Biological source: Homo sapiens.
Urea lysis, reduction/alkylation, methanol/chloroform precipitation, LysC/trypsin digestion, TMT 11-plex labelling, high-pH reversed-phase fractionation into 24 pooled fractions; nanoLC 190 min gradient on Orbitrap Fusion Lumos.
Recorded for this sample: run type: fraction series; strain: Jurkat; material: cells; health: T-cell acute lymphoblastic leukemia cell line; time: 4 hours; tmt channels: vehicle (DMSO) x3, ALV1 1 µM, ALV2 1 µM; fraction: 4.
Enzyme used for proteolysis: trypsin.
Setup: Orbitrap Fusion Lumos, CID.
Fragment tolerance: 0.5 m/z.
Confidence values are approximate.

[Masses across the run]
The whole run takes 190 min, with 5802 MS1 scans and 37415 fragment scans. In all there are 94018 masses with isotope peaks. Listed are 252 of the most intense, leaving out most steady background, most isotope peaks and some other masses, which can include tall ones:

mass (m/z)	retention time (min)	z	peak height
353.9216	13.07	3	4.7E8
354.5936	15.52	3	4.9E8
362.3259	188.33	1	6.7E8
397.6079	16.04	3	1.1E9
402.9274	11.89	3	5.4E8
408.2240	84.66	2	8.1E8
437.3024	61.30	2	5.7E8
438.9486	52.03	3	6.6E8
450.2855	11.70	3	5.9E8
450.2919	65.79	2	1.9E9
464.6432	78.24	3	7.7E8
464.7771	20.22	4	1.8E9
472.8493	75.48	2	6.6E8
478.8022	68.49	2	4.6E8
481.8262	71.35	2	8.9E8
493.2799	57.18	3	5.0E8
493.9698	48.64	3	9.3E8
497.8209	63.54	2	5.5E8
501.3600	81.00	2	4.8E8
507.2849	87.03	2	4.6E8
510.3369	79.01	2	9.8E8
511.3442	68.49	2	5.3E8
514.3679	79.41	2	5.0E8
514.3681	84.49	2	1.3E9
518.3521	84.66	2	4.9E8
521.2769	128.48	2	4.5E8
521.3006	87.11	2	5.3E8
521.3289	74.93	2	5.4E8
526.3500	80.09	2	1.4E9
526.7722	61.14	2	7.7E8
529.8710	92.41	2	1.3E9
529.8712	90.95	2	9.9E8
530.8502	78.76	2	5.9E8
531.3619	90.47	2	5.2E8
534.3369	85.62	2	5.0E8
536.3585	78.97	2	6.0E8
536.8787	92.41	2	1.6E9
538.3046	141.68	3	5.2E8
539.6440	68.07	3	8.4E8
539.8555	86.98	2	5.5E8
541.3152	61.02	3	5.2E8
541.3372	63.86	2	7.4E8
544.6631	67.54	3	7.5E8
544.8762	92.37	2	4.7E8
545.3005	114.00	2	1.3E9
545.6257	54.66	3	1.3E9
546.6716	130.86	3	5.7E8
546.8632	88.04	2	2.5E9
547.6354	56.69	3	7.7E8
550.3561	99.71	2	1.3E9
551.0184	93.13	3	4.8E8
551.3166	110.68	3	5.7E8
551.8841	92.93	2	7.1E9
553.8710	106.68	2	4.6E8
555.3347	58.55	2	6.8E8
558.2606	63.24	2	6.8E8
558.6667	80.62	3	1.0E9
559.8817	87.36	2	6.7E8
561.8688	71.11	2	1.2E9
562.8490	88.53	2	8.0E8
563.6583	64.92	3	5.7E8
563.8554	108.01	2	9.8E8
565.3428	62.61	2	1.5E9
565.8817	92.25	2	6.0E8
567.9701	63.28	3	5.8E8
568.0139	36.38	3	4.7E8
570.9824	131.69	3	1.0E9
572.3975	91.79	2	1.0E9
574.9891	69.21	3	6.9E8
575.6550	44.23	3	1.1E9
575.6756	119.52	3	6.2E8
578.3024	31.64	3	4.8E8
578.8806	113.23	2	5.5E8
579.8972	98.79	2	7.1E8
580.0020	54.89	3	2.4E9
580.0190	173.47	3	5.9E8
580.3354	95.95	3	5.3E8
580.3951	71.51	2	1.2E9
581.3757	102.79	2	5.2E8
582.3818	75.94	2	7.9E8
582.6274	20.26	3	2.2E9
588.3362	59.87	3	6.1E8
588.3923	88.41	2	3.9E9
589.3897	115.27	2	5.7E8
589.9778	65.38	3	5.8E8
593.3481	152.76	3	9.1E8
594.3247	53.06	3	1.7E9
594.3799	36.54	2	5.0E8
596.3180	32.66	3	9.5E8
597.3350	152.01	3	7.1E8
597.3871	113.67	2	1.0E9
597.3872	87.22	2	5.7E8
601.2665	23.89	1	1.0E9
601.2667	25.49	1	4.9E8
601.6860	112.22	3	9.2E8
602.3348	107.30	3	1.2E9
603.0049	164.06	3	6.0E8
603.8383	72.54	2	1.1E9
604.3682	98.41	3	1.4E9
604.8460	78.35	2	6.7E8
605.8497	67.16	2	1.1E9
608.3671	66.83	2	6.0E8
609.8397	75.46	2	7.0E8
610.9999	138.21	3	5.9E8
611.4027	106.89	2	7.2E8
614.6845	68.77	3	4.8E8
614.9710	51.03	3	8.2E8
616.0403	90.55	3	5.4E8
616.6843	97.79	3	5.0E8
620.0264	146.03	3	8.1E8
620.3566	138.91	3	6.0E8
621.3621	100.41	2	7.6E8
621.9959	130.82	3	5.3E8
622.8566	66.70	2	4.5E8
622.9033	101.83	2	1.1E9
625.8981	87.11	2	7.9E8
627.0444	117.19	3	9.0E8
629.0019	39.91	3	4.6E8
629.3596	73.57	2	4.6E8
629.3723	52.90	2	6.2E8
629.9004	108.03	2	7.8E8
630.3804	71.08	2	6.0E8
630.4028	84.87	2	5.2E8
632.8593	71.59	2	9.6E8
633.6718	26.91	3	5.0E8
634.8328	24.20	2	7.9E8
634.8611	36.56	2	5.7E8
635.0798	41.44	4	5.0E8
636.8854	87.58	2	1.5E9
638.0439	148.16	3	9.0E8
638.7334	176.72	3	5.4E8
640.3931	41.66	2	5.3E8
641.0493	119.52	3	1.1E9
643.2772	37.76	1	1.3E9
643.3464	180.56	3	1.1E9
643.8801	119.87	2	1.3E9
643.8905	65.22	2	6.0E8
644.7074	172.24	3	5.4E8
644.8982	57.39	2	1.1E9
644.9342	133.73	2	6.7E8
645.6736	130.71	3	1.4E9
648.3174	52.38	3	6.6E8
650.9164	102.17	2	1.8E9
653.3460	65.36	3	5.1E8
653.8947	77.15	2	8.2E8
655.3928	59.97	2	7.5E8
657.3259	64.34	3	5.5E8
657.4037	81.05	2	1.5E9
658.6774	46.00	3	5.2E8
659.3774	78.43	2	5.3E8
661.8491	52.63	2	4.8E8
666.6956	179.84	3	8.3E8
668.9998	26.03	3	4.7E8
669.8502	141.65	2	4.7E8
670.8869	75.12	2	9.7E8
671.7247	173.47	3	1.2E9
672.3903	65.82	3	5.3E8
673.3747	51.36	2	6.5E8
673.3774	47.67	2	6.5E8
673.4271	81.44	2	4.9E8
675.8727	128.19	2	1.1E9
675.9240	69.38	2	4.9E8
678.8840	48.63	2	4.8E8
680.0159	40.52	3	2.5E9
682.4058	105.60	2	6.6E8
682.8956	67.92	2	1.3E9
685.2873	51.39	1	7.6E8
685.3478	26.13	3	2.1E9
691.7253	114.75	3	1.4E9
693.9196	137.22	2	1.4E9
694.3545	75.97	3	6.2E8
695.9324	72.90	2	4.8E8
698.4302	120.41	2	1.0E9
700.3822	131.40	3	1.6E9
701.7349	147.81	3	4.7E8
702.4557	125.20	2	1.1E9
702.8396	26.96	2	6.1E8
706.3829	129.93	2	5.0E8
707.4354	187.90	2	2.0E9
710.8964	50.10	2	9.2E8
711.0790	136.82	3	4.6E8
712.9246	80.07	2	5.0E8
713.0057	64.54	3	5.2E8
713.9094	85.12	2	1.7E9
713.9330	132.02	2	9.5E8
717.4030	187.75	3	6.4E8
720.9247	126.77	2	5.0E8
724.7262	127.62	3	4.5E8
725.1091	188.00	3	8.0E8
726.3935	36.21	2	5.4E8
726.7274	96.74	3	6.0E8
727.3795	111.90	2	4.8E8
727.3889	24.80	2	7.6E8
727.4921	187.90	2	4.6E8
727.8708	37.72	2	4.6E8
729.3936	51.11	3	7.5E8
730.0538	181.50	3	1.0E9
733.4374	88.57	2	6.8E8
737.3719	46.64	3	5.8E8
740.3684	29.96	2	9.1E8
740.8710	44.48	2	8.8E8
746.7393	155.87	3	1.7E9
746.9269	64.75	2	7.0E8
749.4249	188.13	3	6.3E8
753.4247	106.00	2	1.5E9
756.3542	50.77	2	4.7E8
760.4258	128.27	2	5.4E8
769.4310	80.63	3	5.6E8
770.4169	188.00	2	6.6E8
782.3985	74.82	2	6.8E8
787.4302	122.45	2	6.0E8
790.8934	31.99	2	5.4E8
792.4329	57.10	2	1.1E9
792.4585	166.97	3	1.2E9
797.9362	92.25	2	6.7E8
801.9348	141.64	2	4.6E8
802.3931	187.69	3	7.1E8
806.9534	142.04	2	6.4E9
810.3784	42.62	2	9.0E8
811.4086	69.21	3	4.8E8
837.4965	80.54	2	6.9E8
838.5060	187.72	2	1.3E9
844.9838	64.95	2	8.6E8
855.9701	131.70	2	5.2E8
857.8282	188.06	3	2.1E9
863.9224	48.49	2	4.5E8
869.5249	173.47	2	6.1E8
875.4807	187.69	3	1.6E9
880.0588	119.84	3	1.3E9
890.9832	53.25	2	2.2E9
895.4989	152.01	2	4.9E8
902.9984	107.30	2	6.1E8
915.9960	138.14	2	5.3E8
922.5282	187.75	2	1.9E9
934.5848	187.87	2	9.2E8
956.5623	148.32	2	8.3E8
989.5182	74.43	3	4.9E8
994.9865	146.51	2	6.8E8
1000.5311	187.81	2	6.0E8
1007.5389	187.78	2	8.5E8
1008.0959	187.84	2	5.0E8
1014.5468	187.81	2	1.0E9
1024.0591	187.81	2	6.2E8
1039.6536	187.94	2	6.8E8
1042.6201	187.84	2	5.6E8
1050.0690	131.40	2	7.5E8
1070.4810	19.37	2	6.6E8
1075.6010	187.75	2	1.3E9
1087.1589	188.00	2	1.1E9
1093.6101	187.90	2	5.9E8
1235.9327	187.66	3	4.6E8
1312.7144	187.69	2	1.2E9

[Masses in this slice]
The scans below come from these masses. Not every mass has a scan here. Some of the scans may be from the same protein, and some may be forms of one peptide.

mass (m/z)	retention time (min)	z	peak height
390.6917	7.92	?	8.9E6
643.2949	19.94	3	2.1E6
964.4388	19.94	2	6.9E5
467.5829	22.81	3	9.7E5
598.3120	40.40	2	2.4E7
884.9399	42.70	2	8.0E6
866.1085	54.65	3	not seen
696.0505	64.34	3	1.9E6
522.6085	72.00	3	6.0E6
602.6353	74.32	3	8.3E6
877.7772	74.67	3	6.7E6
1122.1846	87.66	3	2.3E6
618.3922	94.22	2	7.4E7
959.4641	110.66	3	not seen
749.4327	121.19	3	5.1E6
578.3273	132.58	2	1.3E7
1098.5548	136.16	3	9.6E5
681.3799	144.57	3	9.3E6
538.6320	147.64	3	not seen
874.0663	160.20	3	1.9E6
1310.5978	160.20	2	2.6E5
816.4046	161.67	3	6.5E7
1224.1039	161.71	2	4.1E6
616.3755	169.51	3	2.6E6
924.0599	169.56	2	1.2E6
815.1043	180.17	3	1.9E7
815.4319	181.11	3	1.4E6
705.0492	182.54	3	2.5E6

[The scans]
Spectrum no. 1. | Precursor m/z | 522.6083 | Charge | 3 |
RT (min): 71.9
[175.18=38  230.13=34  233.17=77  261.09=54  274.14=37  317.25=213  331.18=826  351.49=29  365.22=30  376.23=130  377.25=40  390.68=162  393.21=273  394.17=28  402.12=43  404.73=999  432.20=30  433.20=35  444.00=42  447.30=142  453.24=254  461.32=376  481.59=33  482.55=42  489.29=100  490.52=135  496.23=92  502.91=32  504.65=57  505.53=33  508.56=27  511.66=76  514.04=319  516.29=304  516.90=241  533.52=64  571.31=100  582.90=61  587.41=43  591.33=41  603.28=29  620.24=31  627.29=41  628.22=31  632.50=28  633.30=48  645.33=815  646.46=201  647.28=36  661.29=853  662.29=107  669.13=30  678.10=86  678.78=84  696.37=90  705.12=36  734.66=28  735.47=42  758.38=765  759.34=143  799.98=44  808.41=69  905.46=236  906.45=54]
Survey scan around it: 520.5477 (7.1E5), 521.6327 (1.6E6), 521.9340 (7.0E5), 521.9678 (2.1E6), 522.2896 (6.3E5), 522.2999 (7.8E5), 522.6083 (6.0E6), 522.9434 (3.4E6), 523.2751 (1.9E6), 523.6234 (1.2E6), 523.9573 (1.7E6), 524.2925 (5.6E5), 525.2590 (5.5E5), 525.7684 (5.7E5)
Peak assignments: y1 at 175.18; y2 at 274.14; b3^2+ at 331.18; a1 at 365.22; b1 at 393.21; b1 isotope at 394.17; b4^2+ at 404.73; y7^2+ at 453.24; b5^2+ at 461.32; a2 at 496.23; y4 at 516.29; b7^2+ at 582.90; y9^2+ at 587.41; y5-18 at 627.29; a3 at 633.30; y5 at 645.33; y5 isotope at 646.46; b3 at 661.29; b3 isotope at 662.29; b9^2+ at 696.37; y6 at 758.38; y6 isotope at 759.34; b4 at 808.41; y7 at 905.46; y7 isotope at 906.45
Suggested sequence: [TMT6plex]-YMHFLENQVR (99%)

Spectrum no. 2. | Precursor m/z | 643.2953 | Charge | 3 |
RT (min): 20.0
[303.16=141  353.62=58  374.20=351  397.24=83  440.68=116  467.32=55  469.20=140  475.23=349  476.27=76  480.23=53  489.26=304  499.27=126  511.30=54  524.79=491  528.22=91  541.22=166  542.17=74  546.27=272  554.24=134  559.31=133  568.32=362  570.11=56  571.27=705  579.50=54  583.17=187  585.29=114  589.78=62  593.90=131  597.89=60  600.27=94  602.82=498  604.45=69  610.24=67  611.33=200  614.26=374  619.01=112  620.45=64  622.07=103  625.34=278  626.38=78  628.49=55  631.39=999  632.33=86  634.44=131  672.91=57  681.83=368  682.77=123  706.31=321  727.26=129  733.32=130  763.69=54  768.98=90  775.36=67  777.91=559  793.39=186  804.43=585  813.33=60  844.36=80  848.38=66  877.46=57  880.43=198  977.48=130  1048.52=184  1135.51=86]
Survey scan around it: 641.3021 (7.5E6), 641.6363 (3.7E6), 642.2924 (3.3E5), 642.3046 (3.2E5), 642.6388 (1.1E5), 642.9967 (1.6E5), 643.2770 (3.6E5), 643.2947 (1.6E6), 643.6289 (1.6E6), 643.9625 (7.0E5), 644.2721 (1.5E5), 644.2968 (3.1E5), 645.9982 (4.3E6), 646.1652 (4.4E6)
Peak assignments: y2 at 303.16; y6^2+ at 353.62; y3 at 374.20; y7^2+ at 397.24; y8^2+ at 440.68; y9-18^2+ at 467.32; y4 at 475.23; b6^2+ at 489.26; b7^2+ at 524.79; y5-18 at 528.22; y10^2+ at 541.22; y5 at 546.27; b8-18^2+ at 559.31; b8^2+ at 568.32; b9-18^2+ at 602.82; b3 at 604.45; y6 at 706.31; b11^2+ at 727.26; b4 at 733.32; b12-18^2+ at 768.98; y7-18 at 775.36; b12^2+ at 777.91; y7 at 793.39; b13-18^2+ at 804.43; b13^2+ at 813.33; b5 at 848.38; b14^2+ at 877.46; y8 at 880.43; b6 at 977.48; b7 at 1048.52; b8 at 1135.51
Suggested sequence: [TMT6plex]-LC[Carbamidomethyl]TEDEASSC[Carbamidomethyl]ATAQR (99%)

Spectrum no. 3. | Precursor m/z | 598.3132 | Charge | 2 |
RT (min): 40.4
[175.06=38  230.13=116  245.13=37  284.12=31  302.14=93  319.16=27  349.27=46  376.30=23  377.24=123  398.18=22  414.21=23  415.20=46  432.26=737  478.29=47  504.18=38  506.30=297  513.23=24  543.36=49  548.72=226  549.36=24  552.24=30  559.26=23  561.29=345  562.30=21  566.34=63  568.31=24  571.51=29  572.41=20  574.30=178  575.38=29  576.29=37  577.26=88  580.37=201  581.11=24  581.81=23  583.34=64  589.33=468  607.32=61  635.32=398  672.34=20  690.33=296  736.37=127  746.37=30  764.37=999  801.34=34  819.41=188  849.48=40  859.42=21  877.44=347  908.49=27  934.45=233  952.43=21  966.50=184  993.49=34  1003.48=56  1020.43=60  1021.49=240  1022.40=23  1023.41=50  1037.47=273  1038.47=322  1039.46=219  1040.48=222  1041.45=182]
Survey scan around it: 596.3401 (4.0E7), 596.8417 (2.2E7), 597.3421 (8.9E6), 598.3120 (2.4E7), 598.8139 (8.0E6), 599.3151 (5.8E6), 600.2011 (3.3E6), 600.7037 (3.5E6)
Peak assignments: y1 at 175.06; y2-17 at 245.13; y3-17 at 302.14; y3 at 319.16; a1 at 349.27; b1 at 377.24; y4-18 at 414.21; y4-17 at 415.20; y4 at 432.26; a2 at 478.29; b2 at 506.30; y5-18 at 543.36; y5 at 561.29; y5 isotope at 562.30; precursor-18^2+ at 589.33; a3 at 607.32; b3 at 635.32; y6-18 at 672.34; y6 at 690.33; a4 at 736.37; b4-18 at 746.37; b4 at 764.37; y7-18 at 801.34; y7 at 819.41; a5 at 849.48; b5-18 at 859.42; b5 at 877.44; b6 at 934.45; a7 at 993.49; b7-18 at 1003.48; b7 at 1021.49; b7 isotope at 1022.40
Suggested sequence: [TMT6plex]-FEEELGSR (99%)

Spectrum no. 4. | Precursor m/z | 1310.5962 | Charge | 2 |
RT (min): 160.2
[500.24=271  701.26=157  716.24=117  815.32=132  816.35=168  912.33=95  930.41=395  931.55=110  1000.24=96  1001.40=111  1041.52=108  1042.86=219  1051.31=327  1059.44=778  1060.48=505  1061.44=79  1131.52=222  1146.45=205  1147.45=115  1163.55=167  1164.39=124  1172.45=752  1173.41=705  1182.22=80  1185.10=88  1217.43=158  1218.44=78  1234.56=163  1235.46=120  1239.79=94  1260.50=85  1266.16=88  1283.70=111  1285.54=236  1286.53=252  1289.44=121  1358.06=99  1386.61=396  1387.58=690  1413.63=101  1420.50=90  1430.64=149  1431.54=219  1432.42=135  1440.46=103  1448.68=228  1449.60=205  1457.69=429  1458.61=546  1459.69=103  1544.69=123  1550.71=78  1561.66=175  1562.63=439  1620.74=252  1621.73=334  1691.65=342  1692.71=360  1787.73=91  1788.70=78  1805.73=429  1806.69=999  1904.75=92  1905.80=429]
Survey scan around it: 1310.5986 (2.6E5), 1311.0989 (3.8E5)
Peak assignments: y4 at 500.24; y6 at 701.26; b6 at 716.24; b7 at 815.32; y7 at 816.35; b8-17 or y8-18 at 912.33; y8 at 930.41; y8 isotope at 931.55; b9 at 1000.24; y19^2+ at 1051.31; y9 at 1059.44; y9 isotope at 1060.48; y20^2+ at 1131.52; b10-17 at 1146.45; b10-17 isotope at 1147.45; b10 at 1163.55; b10 isotope at 1164.39; y10 at 1172.45; b11-17 at 1217.43; b11-17 isotope at 1218.44; b11 at 1234.56; b11 isotope at 1235.46; y11 at 1285.54; y12 at 1386.61; b13-18 at 1430.64; b13-17 at 1431.54; b13-17 isotope at 1432.42; b13 at 1448.68; b13 isotope at 1449.60; y13 at 1457.69; b14-17 at 1544.69; b14 at 1561.66; y14 at 1620.74; y15 at 1691.65; y15 isotope at 1692.71; b16-17 at 1787.73; y16 at 1805.73; y17 at 1904.75
Suggested sequence: DDEC[Carbamidomethyl]PVVNAYATLIENDSNPEVR (99%)

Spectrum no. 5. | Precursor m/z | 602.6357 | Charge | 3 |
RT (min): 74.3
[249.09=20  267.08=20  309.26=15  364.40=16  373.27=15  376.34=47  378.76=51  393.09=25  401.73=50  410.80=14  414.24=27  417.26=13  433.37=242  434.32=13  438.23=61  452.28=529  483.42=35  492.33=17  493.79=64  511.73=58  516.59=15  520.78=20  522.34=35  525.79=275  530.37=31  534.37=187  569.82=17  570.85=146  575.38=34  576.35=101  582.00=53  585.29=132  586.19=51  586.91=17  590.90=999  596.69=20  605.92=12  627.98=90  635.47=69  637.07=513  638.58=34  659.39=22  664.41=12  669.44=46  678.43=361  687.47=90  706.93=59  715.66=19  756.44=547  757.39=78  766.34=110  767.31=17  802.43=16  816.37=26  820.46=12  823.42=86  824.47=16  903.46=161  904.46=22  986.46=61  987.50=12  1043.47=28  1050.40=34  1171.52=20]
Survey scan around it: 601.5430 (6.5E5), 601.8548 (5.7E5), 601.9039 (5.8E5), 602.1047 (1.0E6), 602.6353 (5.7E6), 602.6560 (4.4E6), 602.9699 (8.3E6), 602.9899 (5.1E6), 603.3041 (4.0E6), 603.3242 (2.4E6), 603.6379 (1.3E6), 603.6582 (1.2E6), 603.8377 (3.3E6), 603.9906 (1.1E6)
Peak assignments: y6^2+ at 378.76; y7^2+ or b5^2+ at 452.28; y8-18^2+ at 511.73; y8^2+ at 520.78; b2 at 522.34; b6^2+ at 525.79; y4 at 530.37; y9-18^2+ at 576.35; y9^2+ at 585.29; y5 at 659.39; y6 at 756.44; y6 isotope at 757.39; b4 at 766.34; b4 isotope at 767.31; b11^2+ at 816.37; y7 or b5 at 903.46; b6 at 1050.40
Suggested sequence: [TMT6plex]-EYDEHFPEIIER (99%)

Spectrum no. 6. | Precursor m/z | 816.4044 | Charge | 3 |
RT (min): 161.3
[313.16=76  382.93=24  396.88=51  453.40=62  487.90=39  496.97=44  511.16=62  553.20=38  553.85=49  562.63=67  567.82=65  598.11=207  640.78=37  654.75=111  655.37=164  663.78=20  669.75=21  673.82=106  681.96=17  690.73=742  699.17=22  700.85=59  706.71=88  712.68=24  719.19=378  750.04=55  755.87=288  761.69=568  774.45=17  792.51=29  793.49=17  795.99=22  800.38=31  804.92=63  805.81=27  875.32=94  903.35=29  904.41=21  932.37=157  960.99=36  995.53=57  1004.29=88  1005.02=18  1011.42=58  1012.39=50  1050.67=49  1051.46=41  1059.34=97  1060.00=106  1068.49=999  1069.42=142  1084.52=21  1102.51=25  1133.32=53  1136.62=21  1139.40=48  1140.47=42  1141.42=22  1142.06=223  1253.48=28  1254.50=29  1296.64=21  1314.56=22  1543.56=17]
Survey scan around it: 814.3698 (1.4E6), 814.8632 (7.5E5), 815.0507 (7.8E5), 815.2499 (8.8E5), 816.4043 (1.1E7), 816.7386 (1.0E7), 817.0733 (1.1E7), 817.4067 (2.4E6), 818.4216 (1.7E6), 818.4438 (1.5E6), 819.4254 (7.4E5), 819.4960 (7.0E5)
Peak assignments: y2 at 313.16; b6^2+ at 396.88; b7^2+ at 453.40; b8^2+ at 496.97; y4-17 at 511.16; b10^2+ at 598.11; b11^2+ at 654.75; b12^2+ at 690.73; y6 at 699.17; b13^2+ at 719.19; b6 at 792.51; b6 isotope at 793.49; y7 at 800.38; b16^2+ at 875.32; b17^2+ at 932.37; b19^2+ at 1004.29; y9 at 1011.42; b20-18^2+ at 1059.34; y10 at 1068.49; y10 isotope at 1069.42; y11 at 1139.40; y11 isotope at 1140.47; b21^2+ at 1142.06; y12 at 1253.48
Suggested sequence: [TMT6plex]-HTGPGILSMANAGPNTNGSQFF (99%)

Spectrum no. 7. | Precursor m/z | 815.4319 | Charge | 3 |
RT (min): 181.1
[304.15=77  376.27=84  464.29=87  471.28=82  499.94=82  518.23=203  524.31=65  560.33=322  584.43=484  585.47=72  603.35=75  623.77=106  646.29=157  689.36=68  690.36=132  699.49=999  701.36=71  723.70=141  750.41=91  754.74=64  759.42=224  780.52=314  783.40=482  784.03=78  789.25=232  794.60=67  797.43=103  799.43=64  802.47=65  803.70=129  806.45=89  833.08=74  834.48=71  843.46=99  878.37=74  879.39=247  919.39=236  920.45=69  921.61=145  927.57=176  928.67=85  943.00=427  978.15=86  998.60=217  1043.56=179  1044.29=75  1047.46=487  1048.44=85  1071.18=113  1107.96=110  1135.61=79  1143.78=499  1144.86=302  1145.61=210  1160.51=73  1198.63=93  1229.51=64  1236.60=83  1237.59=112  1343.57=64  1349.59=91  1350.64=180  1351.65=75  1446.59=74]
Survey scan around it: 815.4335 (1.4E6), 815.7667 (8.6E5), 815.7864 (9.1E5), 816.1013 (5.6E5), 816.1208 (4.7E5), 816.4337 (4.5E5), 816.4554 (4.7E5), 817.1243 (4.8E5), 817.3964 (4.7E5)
Peak assignments: y2 at 304.15; b7^2+ at 464.29; b3 at 471.28; b8^2+ at 499.94; y4 at 518.23; y8^2+ at 524.31; b4 at 584.43; b4 isotope at 585.47; y5 at 646.29; b12-18^2+ at 690.36; b12^2+ at 699.49; y12^2+ at 723.70; y13-18^2+ at 750.41; y6 at 759.42; b6 at 780.52; y14^2+ at 833.08; b14-18^2+ at 834.48; b14^2+ at 843.46; y7 at 919.39; y7 isotope at 920.45; b7 at 927.57; b7 isotope at 928.67; b8 at 998.60; y8 at 1047.46; y8 isotope at 1048.44; b18^2+ at 1071.18; b19^2+ at 1135.61; y9 at 1160.51; y12 at 1446.59
Suggested sequence: [TMT6plex]-AVAIPVFAN[Deamidated]GNIQC[Carbamidomethyl]LQDVER (70%); else [TMT6plex]-AVAIPVFANGN[Deamidated]IQC[Carbamidomethyl]LQDVER (20%)

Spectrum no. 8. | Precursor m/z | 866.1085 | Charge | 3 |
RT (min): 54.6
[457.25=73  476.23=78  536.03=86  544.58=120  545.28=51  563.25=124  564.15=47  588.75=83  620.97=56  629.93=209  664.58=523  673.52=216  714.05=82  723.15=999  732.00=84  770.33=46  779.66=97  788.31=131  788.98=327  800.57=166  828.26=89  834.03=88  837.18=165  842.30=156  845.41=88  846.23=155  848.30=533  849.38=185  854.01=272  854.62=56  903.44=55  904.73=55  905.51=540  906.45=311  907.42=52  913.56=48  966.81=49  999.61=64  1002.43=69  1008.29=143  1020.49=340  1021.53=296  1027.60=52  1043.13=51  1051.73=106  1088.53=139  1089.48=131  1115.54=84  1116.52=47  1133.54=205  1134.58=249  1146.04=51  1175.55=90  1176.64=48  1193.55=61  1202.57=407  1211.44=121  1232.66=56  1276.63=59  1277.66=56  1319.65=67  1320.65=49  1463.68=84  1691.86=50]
Peak assignments: b3 at 457.25; y4 at 476.23; y5-18 at 545.28; y5 at 563.25; y5 isotope at 564.15; b13-18^2+ at 629.93; y6 at 664.58; b14-18^2+ at 673.52; b15-18^2+ at 723.15; b15^2+ at 732.00; b16-18^2+ at 779.66; b16^2+ at 788.31; b17-18^2+ at 837.18; b17^2+ at 846.23; y8 at 848.30; y8 isotope at 849.38; b8 at 903.44; y9 at 905.51; y9 isotope at 906.45; b10-18 at 999.61; y10-18 at 1002.43; y10 at 1020.49; b22-18^2+ at 1051.73; b11 at 1088.53; y11-18 at 1115.54; y11 at 1133.54; b12 at 1175.55; b12 isotope at 1176.64; b25^2+ at 1211.44; y12 at 1232.66; b13 at 1276.63; b13 isotope at 1277.66; y13 at 1319.65; y13 isotope at 1320.65
Suggested sequence: [TMT6plex]-AGVSSGTNGGASTSVLDGPSTSSTIR selected as M+1 (95%)

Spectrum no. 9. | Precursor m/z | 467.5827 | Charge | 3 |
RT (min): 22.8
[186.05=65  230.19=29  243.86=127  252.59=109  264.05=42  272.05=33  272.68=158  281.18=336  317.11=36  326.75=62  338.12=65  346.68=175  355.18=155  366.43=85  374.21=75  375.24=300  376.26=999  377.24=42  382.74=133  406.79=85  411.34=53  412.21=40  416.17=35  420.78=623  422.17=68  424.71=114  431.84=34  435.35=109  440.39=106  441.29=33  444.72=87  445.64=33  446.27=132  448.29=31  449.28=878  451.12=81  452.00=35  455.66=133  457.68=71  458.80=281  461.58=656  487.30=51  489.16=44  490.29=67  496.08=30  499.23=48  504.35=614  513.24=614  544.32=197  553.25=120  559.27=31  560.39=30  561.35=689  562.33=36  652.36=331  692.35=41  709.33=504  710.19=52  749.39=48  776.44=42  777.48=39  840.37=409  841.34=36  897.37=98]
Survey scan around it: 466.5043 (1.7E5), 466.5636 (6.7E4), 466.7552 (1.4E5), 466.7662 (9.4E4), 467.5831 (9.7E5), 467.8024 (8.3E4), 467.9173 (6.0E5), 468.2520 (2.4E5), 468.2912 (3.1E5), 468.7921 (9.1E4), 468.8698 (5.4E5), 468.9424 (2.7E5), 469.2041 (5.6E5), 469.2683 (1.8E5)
Peak assignments: y2^2+ at 252.59; y1 at 376.26; b5-18^2+ at 440.39; b5^2+ at 449.28; precursor-18^3+ at 461.58; y2-17 at 487.30; y2 at 504.35; b6^2+ or y6^2+ at 513.24; b5 at 897.37
Suggested sequence: [TMT6plex]-M[Oxidation]M[Oxidation]PEFQK[TMT6plex] (90%)

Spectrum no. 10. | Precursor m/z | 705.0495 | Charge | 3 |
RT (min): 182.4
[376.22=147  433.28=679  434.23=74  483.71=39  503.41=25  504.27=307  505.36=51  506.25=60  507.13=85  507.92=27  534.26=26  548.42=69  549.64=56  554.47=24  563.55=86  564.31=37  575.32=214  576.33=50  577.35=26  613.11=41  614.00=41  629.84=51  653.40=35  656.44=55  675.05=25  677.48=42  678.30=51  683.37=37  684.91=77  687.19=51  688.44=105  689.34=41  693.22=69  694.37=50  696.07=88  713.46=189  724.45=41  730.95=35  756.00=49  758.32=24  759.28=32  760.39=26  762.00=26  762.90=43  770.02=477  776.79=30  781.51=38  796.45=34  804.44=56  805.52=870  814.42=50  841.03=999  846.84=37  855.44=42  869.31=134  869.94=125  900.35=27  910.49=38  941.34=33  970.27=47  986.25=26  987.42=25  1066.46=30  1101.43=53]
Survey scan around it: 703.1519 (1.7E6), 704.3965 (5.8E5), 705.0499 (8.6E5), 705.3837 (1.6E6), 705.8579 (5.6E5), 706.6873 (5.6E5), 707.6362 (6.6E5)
Peak assignments: y1 at 376.22; y2 at 433.28; y2 isotope at 434.23; y3 at 504.27; y3 isotope at 505.36; b2 at 506.25; y9^2+ at 507.13; y4 at 575.32; y4 isotope at 576.33; y5 at 688.44; y5 isotope at 689.34; b11^2+ at 713.46; b12^2+ at 770.02; b5 at 781.51; y14^2+ at 804.44; b13^2+ at 805.52; b14^2+ at 841.03; b15^2+ at 869.31; b6 at 941.34; b7 at 1101.43
Suggested sequence: [TMT6plex]-YLAGFC[Carbamidomethyl]C[Carbamidomethyl]PLGGLAAGK[TMT6plex] (99%)

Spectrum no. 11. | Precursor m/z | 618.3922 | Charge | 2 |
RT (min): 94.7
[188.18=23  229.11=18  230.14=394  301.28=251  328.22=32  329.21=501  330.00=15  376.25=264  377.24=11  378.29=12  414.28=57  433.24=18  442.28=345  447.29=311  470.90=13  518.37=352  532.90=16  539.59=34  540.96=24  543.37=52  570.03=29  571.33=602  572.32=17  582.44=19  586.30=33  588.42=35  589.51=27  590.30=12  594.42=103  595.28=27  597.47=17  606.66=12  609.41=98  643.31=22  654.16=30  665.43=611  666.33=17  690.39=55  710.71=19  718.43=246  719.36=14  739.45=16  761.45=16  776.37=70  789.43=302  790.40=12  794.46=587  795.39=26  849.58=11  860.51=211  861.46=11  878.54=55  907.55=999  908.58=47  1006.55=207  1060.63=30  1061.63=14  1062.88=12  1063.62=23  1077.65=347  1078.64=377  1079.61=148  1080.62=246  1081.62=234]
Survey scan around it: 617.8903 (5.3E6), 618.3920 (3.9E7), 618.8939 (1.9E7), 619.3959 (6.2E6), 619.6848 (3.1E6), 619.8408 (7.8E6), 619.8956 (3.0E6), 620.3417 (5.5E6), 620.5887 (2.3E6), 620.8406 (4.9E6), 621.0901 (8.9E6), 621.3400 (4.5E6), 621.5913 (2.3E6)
Peak assignments: a1 at 301.28; b1 at 329.21; y1 at 376.25; y1 isotope at 377.24; a2 at 414.28; b2 at 442.28; y2 at 447.29; y3 at 518.37; a3 at 543.37; b3 at 571.33; b3 isotope at 572.32; precursor-18^2+ at 609.41; y4 at 665.43; y4 isotope at 666.33; a4 at 690.39; b4 at 718.43; b4 isotope at 719.36; y5-18 at 776.37; b5 at 789.43; b5 isotope at 790.40; y5 at 794.46; y5 isotope at 795.39; b6 at 860.51; b6 isotope at 861.46; y6 at 907.55; y6 isotope at 908.58
Suggested sequence: [TMT6plex]-VIEFAAK[TMT6plex] (99%)

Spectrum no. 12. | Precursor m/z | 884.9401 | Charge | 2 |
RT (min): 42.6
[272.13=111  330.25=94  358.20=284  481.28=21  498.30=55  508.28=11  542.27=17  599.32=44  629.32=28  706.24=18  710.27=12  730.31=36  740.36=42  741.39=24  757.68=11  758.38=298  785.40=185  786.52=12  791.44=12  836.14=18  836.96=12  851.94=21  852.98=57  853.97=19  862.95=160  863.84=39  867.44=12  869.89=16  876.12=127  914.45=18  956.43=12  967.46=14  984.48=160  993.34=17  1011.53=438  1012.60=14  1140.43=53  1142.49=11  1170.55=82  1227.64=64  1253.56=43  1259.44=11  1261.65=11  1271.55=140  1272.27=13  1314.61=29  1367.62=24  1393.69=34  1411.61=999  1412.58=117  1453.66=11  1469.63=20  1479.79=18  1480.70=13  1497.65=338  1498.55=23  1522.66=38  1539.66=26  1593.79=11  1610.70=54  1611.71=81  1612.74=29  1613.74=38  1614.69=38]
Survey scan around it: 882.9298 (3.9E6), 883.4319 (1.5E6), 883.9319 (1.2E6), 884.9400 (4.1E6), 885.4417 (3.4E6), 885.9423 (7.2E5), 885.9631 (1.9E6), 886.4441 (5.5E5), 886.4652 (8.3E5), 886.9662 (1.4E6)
Peak assignments: y2 at 272.13; a1 at 330.25; b1 at 358.20; y4-17 at 481.28; y4 at 498.30; b3 at 542.27; y5 at 599.32; b4 at 629.32; a5 at 730.31; b5-18 at 740.36; b5 at 758.38; y6 at 785.40; y6 isotope at 786.52; precursor-18^2+ at 876.12; b7 at 984.48; y8 at 1011.53; y8 isotope at 1012.60; y9 at 1140.43; b8 at 1170.55; y10 at 1227.64; b9-18 at 1253.56; b9 at 1271.55; y11 at 1314.61; y12-18 at 1393.69; y12 at 1411.61; y12 isotope at 1412.58; b11 at 1497.65; b11 isotope at 1498.55
Suggested sequence: [TMT6plex]-QPSSEPEWTPEPR (99%)

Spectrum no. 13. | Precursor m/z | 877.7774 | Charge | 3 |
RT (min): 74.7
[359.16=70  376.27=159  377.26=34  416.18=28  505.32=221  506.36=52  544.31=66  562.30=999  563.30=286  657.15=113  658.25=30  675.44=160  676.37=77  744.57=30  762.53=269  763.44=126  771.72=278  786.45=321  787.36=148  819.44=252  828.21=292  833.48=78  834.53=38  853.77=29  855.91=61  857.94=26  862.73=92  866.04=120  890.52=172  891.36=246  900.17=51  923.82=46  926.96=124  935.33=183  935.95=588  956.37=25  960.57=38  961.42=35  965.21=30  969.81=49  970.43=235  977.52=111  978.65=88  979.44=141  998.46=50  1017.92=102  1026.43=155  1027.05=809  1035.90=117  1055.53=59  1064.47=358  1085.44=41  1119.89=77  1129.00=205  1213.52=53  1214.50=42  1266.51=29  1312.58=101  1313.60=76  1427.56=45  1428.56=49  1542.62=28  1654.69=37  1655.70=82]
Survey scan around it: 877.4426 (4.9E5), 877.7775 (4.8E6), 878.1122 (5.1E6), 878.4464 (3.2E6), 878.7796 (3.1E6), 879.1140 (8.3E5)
Peak assignments: y1 at 376.27; y1 isotope at 377.26; b2 at 416.18; y2 at 505.32; y2 isotope at 506.36; y3-18 at 544.31; y3 at 562.30; y3 isotope at 563.30; b11^2+ at 657.15; y4 at 675.44; y4 isotope at 676.37; y5 at 762.53; y5 isotope at 763.44; b14^2+ at 771.72; b6 at 786.45; b6 isotope at 787.36; b15^2+ at 828.21; y6 at 833.48; y6 isotope at 834.53; y16-18^2+ at 866.04; y7 at 890.52; b17^2+ at 900.17; b18^2+ at 935.33; y8-17 at 960.57; a8 or b19-18^2+ at 970.43; y8 at 977.52; y8 isotope at 978.65; b19^2+ or y18-17^2+ at 979.44; b8 at 998.46; b20-18^2+ at 1026.43; b20^2+ at 1035.90; b21^2+ at 1064.47; b9 at 1085.44; b22^2+ at 1129.00; b10 at 1213.52; b10 isotope at 1214.50; b11 at 1312.58; b11 isotope at 1313.60; b12 at 1427.56; b12 isotope at 1428.56; b15 at 1654.69
Suggested sequence: [TMT6plex]-EGPGSEPDSQVDGGLSGASLGEK[TMT6plex] (99%)

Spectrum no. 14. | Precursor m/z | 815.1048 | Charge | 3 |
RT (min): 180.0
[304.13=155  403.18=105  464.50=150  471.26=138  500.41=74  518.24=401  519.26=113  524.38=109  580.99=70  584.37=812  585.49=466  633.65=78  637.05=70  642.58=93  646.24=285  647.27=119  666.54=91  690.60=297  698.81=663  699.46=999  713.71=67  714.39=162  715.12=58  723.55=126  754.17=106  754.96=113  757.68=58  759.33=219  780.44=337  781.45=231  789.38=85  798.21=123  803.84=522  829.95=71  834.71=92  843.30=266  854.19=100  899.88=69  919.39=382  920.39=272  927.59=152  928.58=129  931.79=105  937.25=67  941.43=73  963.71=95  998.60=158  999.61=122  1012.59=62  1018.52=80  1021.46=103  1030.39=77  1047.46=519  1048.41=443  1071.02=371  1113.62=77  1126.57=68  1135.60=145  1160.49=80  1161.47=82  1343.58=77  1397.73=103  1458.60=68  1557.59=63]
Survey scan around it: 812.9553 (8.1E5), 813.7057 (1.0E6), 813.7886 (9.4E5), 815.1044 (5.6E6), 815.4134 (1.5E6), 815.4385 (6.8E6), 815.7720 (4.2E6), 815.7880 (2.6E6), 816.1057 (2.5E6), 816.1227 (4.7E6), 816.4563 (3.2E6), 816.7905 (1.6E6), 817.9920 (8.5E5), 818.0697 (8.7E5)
Peak assignments: y2 at 304.13; y3 at 403.18; b7^2+ at 464.50; b3 at 471.26; y4 at 518.24; y4 isotope at 519.26; y8^2+ at 524.38; y9^2+ at 580.99; b4 at 584.37; b11^2+ at 642.58; y5 at 646.24; y5 isotope at 647.27; y11^2+ at 666.54; b12^2+ at 698.81; y12-18^2+ at 714.39; y12^2+ at 723.55; b13-18^2+ at 754.17; y6 at 759.33; b6 at 780.44; b14^2+ at 843.30; y7 at 919.39; y7 isotope at 920.39; b7 at 927.59; b16^2+ at 963.71; b8 at 998.60; b8 isotope at 999.61; b17^2+ at 1021.46; y8-17 at 1030.39; y8 at 1047.46; b18^2+ at 1071.02; y9 at 1160.49
Suggested sequence: [TMT6plex]-AVAIPVFANGNIQC[Carbamidomethyl]LQDVER (99%)

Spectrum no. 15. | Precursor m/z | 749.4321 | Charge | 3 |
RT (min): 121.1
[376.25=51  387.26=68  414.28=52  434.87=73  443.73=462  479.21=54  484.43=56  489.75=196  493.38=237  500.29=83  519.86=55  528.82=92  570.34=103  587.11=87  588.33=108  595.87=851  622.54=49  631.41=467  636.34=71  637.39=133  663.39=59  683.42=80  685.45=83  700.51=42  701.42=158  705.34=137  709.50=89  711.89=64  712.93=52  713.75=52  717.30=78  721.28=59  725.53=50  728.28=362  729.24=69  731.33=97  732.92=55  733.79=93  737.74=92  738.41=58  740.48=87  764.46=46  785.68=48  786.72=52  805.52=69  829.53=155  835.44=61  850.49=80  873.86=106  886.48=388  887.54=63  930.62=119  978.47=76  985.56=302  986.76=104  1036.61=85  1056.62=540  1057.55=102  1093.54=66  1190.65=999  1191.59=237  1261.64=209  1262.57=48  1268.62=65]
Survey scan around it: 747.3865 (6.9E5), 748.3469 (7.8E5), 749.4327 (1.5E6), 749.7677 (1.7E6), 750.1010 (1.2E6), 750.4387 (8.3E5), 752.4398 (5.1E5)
Peak assignments: y3 at 387.26; b2 at 414.28; b7^2+ at 443.73; y9^2+ at 489.75; b8^2+ at 493.38; y4 at 500.29; b9^2+ at 528.82; b4-18 at 570.34; b4 at 588.33; y11^2+ at 595.87; y12^2+ at 631.41; y5 at 637.39; b12^2+ at 663.39; b5-18 at 683.42; b5 at 701.42; y14^2+ at 709.50; y15-18^2+ at 764.46; b15^2+ at 805.52; b6 at 829.53; y7 at 850.49; b16^2+ or y17^2+ at 873.86; b7 at 886.48; b7 isotope at 887.54; b17^2+ at 930.62; y9 at 978.47; b8 at 985.56; b19^2+ at 1036.61; b9 at 1056.62; b9 isotope at 1057.55; y10 at 1093.54; y11 at 1190.65; y11 isotope at 1191.59; y12 at 1261.64; y12 isotope at 1262.57; b11 at 1268.62
Suggested sequence: [TMT6plex]-ALSSIQGVAPDGANVHLIVR (99%)

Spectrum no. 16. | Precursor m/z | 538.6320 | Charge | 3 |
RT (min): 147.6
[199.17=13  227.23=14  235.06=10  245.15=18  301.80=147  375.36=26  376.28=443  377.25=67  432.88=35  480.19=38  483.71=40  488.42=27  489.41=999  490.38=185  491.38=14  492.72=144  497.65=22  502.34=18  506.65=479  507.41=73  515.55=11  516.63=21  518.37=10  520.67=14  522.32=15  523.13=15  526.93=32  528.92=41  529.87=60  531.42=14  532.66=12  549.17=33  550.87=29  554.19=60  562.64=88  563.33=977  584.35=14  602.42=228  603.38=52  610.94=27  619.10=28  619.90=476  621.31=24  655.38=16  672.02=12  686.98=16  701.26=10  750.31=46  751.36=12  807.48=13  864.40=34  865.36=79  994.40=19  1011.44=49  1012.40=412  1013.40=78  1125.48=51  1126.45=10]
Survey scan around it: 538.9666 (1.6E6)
Peak assignments: y3^2+ at 301.80; y4^2+ at 375.36; y1 at 376.28; b1 at 377.25; y5^2+ at 432.88; y2 at 489.41; y2 isotope at 490.38; b6^2+ at 506.65; b7^2+ at 563.33; y3 at 602.42; b3 at 621.31; b4 at 750.31; b4 isotope at 751.36; y5 at 864.40; b5 at 865.36; b6 at 1012.40; b6 isotope at 1013.40; b7 at 1125.48; b7 isotope at 1126.45
Suggested sequence: [TMT6plex]-FEDEN[Deamidated]FILK[TMT6plex] (98%)

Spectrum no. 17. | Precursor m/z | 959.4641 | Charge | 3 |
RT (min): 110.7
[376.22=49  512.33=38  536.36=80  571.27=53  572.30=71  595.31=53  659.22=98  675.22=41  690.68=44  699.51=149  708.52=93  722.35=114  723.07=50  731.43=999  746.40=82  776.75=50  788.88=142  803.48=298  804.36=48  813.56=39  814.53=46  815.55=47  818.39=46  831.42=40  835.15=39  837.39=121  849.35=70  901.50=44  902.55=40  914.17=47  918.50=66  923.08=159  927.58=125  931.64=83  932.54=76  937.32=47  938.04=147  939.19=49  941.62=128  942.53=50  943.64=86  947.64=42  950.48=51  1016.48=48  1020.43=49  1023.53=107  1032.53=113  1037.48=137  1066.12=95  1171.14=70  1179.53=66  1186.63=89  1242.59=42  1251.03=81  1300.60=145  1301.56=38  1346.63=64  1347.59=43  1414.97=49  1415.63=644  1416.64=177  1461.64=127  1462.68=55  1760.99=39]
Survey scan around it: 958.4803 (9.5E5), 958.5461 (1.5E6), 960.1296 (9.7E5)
Peak assignments: y1 at 376.22; b6^2+ at 512.33; y2 at 536.36; b3 at 595.31; b9-18^2+ at 699.51; b9^2+ at 708.52; y11-18^2+ at 722.35; y11^2+ at 731.43; y4 at 746.40; y12^2+ at 788.88; y5 at 803.48; y5 isotope at 804.36; b5 at 837.39; b12^2+ at 849.35; y6-17 at 901.50; b13^2+ at 923.08; y14^2+ at 927.58; y15^2+ at 1020.43; b6 at 1023.53; y7 at 1032.53; b15^2+ at 1037.48; b16^2+ at 1066.12; b18^2+ at 1171.14; y8 at 1179.53; b7 at 1186.63; b19^2+ at 1251.03; b8 at 1300.60; b8 isotope at 1301.56; y10-18 at 1346.63; b9 at 1415.63; b9 isotope at 1416.64; y11 at 1461.64; y11 isotope at 1462.68
Suggested sequence: [TMT6plex]-LHDELWYNDPGQM[Oxidation]NDGPLC[Carbamidomethyl]K[TMT6plex] (99%)

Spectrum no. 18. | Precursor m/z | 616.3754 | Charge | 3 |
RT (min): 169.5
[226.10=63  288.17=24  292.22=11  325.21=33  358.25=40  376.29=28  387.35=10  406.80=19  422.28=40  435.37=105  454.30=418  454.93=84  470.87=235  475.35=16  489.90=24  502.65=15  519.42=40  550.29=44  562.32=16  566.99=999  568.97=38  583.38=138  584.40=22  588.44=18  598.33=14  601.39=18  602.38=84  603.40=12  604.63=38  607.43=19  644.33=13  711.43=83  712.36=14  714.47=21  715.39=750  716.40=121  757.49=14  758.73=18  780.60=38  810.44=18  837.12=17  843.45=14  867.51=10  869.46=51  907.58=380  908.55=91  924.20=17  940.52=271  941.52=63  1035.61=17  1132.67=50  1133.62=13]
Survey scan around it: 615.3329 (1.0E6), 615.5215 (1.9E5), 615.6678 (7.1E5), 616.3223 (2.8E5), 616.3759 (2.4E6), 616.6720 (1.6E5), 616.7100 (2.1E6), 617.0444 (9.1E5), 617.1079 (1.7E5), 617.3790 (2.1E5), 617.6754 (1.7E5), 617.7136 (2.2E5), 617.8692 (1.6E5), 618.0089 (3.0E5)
Peak assignments: y2 at 288.17; b5^2+ at 358.25; b7^2+ at 435.37; y8^2+ at 454.30; b8^2+ at 470.87; y9^2+ at 489.90; b9^2+ at 519.42; y11^2+ at 566.99; b10^2+ at 568.97; y5 at 583.38; b4 at 602.38; b4 isotope at 603.40; y6 at 711.43; y6 isotope at 712.36; b5 at 715.39; b5 isotope at 716.40; b14^2+ at 780.60; b7 at 869.46; y8 at 907.58; y8 isotope at 908.55; b8 at 940.52; b8 isotope at 941.52; y10 at 1035.61; y11 at 1132.67; y11 isotope at 1133.62
Suggested sequence: [TMT6plex]-PGAFIPGAPVQPVVLR (99%)

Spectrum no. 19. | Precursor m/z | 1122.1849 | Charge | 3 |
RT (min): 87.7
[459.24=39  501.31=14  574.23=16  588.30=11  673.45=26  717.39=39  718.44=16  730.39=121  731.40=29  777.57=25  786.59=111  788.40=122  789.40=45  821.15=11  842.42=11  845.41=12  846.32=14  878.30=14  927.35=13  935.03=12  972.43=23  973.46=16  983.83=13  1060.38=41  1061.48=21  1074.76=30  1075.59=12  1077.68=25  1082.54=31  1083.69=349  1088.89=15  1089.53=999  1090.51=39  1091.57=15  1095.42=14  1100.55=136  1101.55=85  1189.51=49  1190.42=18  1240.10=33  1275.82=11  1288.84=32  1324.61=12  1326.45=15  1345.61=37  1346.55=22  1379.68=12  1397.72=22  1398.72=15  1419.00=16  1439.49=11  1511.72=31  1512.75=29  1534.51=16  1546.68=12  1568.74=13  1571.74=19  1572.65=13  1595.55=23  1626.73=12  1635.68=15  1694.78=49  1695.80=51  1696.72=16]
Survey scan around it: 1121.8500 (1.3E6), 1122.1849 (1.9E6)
Peak assignments: no ion series assigned
Suggested sequence: no confident match

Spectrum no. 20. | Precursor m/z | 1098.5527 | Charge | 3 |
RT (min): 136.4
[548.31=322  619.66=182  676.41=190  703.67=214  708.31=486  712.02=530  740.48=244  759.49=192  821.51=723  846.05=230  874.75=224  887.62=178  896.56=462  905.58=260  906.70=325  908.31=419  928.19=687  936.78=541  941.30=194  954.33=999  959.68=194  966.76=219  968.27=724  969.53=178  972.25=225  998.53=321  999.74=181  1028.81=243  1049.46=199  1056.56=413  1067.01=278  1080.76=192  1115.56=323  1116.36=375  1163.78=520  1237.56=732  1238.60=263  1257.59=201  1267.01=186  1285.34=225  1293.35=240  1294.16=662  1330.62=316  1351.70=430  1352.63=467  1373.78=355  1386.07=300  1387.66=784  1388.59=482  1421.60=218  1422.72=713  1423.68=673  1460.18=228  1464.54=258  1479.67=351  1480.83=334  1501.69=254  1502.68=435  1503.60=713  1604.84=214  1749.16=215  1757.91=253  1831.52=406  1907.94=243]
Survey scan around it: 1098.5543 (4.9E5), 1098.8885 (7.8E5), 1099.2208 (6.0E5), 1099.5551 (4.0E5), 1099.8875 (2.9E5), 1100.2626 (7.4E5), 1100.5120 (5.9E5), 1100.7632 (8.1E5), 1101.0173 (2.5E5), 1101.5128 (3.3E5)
Peak assignments: y3 at 548.31; b10^2+ at 619.66; y4 at 708.31; y5 at 821.51; b7 at 905.58; b17^2+ at 954.33; y17^2+ at 1028.81; y7 at 1115.56; b21^2+ at 1163.78; b22^2+ at 1237.56; y9 at 1330.62; b11 at 1352.63; b24^2+ at 1373.78; y10 at 1387.66; y10 isotope at 1388.59; b26^2+ at 1460.18; y26^2+ at 1464.54; y11 at 1501.69
Suggested sequence: [TMT6plex]-HTGPGILS[Formyl]M[Oxidation]ANAGPNTNGSQFFIC[Carbamidomethyl]TAK[TMT6plex] (80%); else [TMT6plex]-HT[Formyl]GPGILSM[Oxidation]ANAGPNTNGSQFFIC[Carbamidomethyl]TAK[TMT6plex] (5%)

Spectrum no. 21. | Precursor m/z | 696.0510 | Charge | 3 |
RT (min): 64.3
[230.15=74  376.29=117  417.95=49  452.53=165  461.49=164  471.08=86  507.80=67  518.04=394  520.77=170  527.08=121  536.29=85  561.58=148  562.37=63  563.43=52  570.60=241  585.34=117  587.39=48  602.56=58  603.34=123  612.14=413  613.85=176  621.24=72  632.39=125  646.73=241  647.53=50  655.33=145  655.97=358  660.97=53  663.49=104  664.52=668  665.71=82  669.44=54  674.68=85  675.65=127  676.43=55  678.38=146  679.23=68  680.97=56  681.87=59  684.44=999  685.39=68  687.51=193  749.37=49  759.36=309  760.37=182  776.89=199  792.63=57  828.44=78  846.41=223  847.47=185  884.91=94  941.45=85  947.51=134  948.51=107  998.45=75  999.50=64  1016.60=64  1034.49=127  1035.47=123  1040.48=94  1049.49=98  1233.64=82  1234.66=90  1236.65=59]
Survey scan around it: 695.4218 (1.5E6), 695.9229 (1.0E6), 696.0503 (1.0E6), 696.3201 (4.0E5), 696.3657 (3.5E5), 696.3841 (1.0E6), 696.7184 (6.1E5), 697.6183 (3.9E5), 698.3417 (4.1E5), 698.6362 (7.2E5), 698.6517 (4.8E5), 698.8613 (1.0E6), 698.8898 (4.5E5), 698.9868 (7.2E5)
Peak assignments: b5^2+ at 376.29; y10^2+ at 518.04; b8^2+ at 527.08; b9^2+ at 570.60; b10-18^2+ at 612.14; b11-18^2+ at 655.33; b11^2+ at 664.52; y7 at 759.36; y7 isotope at 760.37; y8 at 846.41; b15^2+ at 884.91; y9 at 947.51; y10 at 1034.49; y12 at 1234.66
Suggested sequence: [TMT6plex]-HIISATSLSTSPTELGSR (99%)

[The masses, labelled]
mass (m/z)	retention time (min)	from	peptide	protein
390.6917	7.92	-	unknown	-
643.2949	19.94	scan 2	[TMT6plex]-LC[Carbamidomethyl]TEDEASSC[Carbamidomethyl]ATAQR	FAAP100
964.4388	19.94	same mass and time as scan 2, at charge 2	[TMT6plex]-LC[Carbamidomethyl]TEDEASSC[Carbamidomethyl]ATAQR	FAAP100
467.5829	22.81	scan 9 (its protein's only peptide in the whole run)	[TMT6plex]-M[Oxidation]M[Oxidation]PEFQK[TMT6plex]	NT5C3A (rests on one peptide)
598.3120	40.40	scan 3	[TMT6plex]-FEEELGSR	DROSHA
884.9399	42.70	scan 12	[TMT6plex]-QPSSEPEWTPEPR	PRRC2B
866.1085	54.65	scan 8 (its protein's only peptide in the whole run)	[TMT6plex]-AGVSSGTNGGASTSVLDGPSTSSTIR selected as M+1	MAGED4 (rests on one peptide)
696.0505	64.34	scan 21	[TMT6plex]-HIISATSLSTSPTELGSR	PRRC2B
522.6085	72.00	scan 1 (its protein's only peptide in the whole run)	[TMT6plex]-YMHFLENQVR	DENND11 (rests on one peptide)
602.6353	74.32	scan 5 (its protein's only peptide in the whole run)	[TMT6plex]-EYDEHFPEIIER	MAGED4 (rests on one peptide)
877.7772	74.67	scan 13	[TMT6plex]-EGPGSEPDSQVDGGLSGASLGEK[TMT6plex]	PRRC2B
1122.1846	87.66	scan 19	unknown	-
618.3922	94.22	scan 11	[TMT6plex]-VIEFAAK[TMT6plex]	NCAPG
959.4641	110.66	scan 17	[TMT6plex]-LHDELWYNDPGQM[Oxidation]NDGPLC[Carbamidomethyl]K[TMT6plex]	DROSHA
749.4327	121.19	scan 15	[TMT6plex]-ALSSIQGVAPDGANVHLIVR	FAAP100
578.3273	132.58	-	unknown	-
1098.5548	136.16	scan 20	[TMT6plex]-HTGPGILS[Formyl]M[Oxidation]ANAGPNTNGSQFFIC[Carbamidomethyl]TAK[TMT6plex] (site uncertain)	PPIA
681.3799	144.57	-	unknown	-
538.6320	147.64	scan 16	[TMT6plex]-FEDEN[Deamidated]FILK[TMT6plex]	PPIA
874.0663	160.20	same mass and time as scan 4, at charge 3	DDEC[Carbamidomethyl]PVVNAYATLIENDSNPEVR	NCAPG
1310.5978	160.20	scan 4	DDEC[Carbamidomethyl]PVVNAYATLIENDSNPEVR	NCAPG
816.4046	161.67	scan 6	[TMT6plex]-HTGPGILSMANAGPNTNGSQFF	PPIA
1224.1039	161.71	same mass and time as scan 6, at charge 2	[TMT6plex]-HTGPGILSMANAGPNTNGSQFF	PPIA
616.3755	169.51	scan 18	[TMT6plex]-PGAFIPGAPVQPVVLR	LPCAT1
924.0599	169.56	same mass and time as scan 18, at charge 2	[TMT6plex]-PGAFIPGAPVQPVVLR	LPCAT1
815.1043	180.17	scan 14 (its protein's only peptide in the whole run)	[TMT6plex]-AVAIPVFANGNIQC[Carbamidomethyl]LQDVER	DUS1L (rests on one peptide)
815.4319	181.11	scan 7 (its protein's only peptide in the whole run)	[TMT6plex]-AVAIPVFAN[Deamidated]GNIQC[Carbamidomethyl]LQDVER (site uncertain)	DUS1L (rests on one peptide)
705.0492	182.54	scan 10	[TMT6plex]-YLAGFC[Carbamidomethyl]C[Carbamidomethyl]PLGGLAAGK[TMT6plex]	FAAP100

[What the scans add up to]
- Scans 2, 10 and 15: 3 peptides of Fanconi anemia core complex-associated protein 100 (FAAP100, Q0VG06). These scans cover residues 10-25, 750-769 and 851-865 of its 881 residues.
- Scans 3 and 17: 2 peptides of Ribonuclease 3 (DROSHA, Q9NRR4). These scans cover residues 448-455 and 518-537 of its 1374 residues.
- Scans 4 and 11: 2 peptides of Condensin complex subunit 3 (NCAPG, Q9BPX3). These scans cover residues 68-74 and 174-196 of its 1015 residues.
- Scans 5 and 8: 2 peptides of Melanoma-associated antigen D4 (MAGED4, Q96JG8). These scans cover residues 446-457 and 698-723 of its 741 residues.
- Scans 6, 16 and 20: 3 peptides of Peptidyl-prolyl cis-trans isomerase A (PPIA, P62937). These scans cover residues 83-118 of its 165 residues.
- Scans 12, 13 and 21: 3 peptides of Protein PRRC2B (PRRC2B, Q5JSZ5). These scans cover residues 216-233, 911-923 and 1391-1413 of its 2229 residues.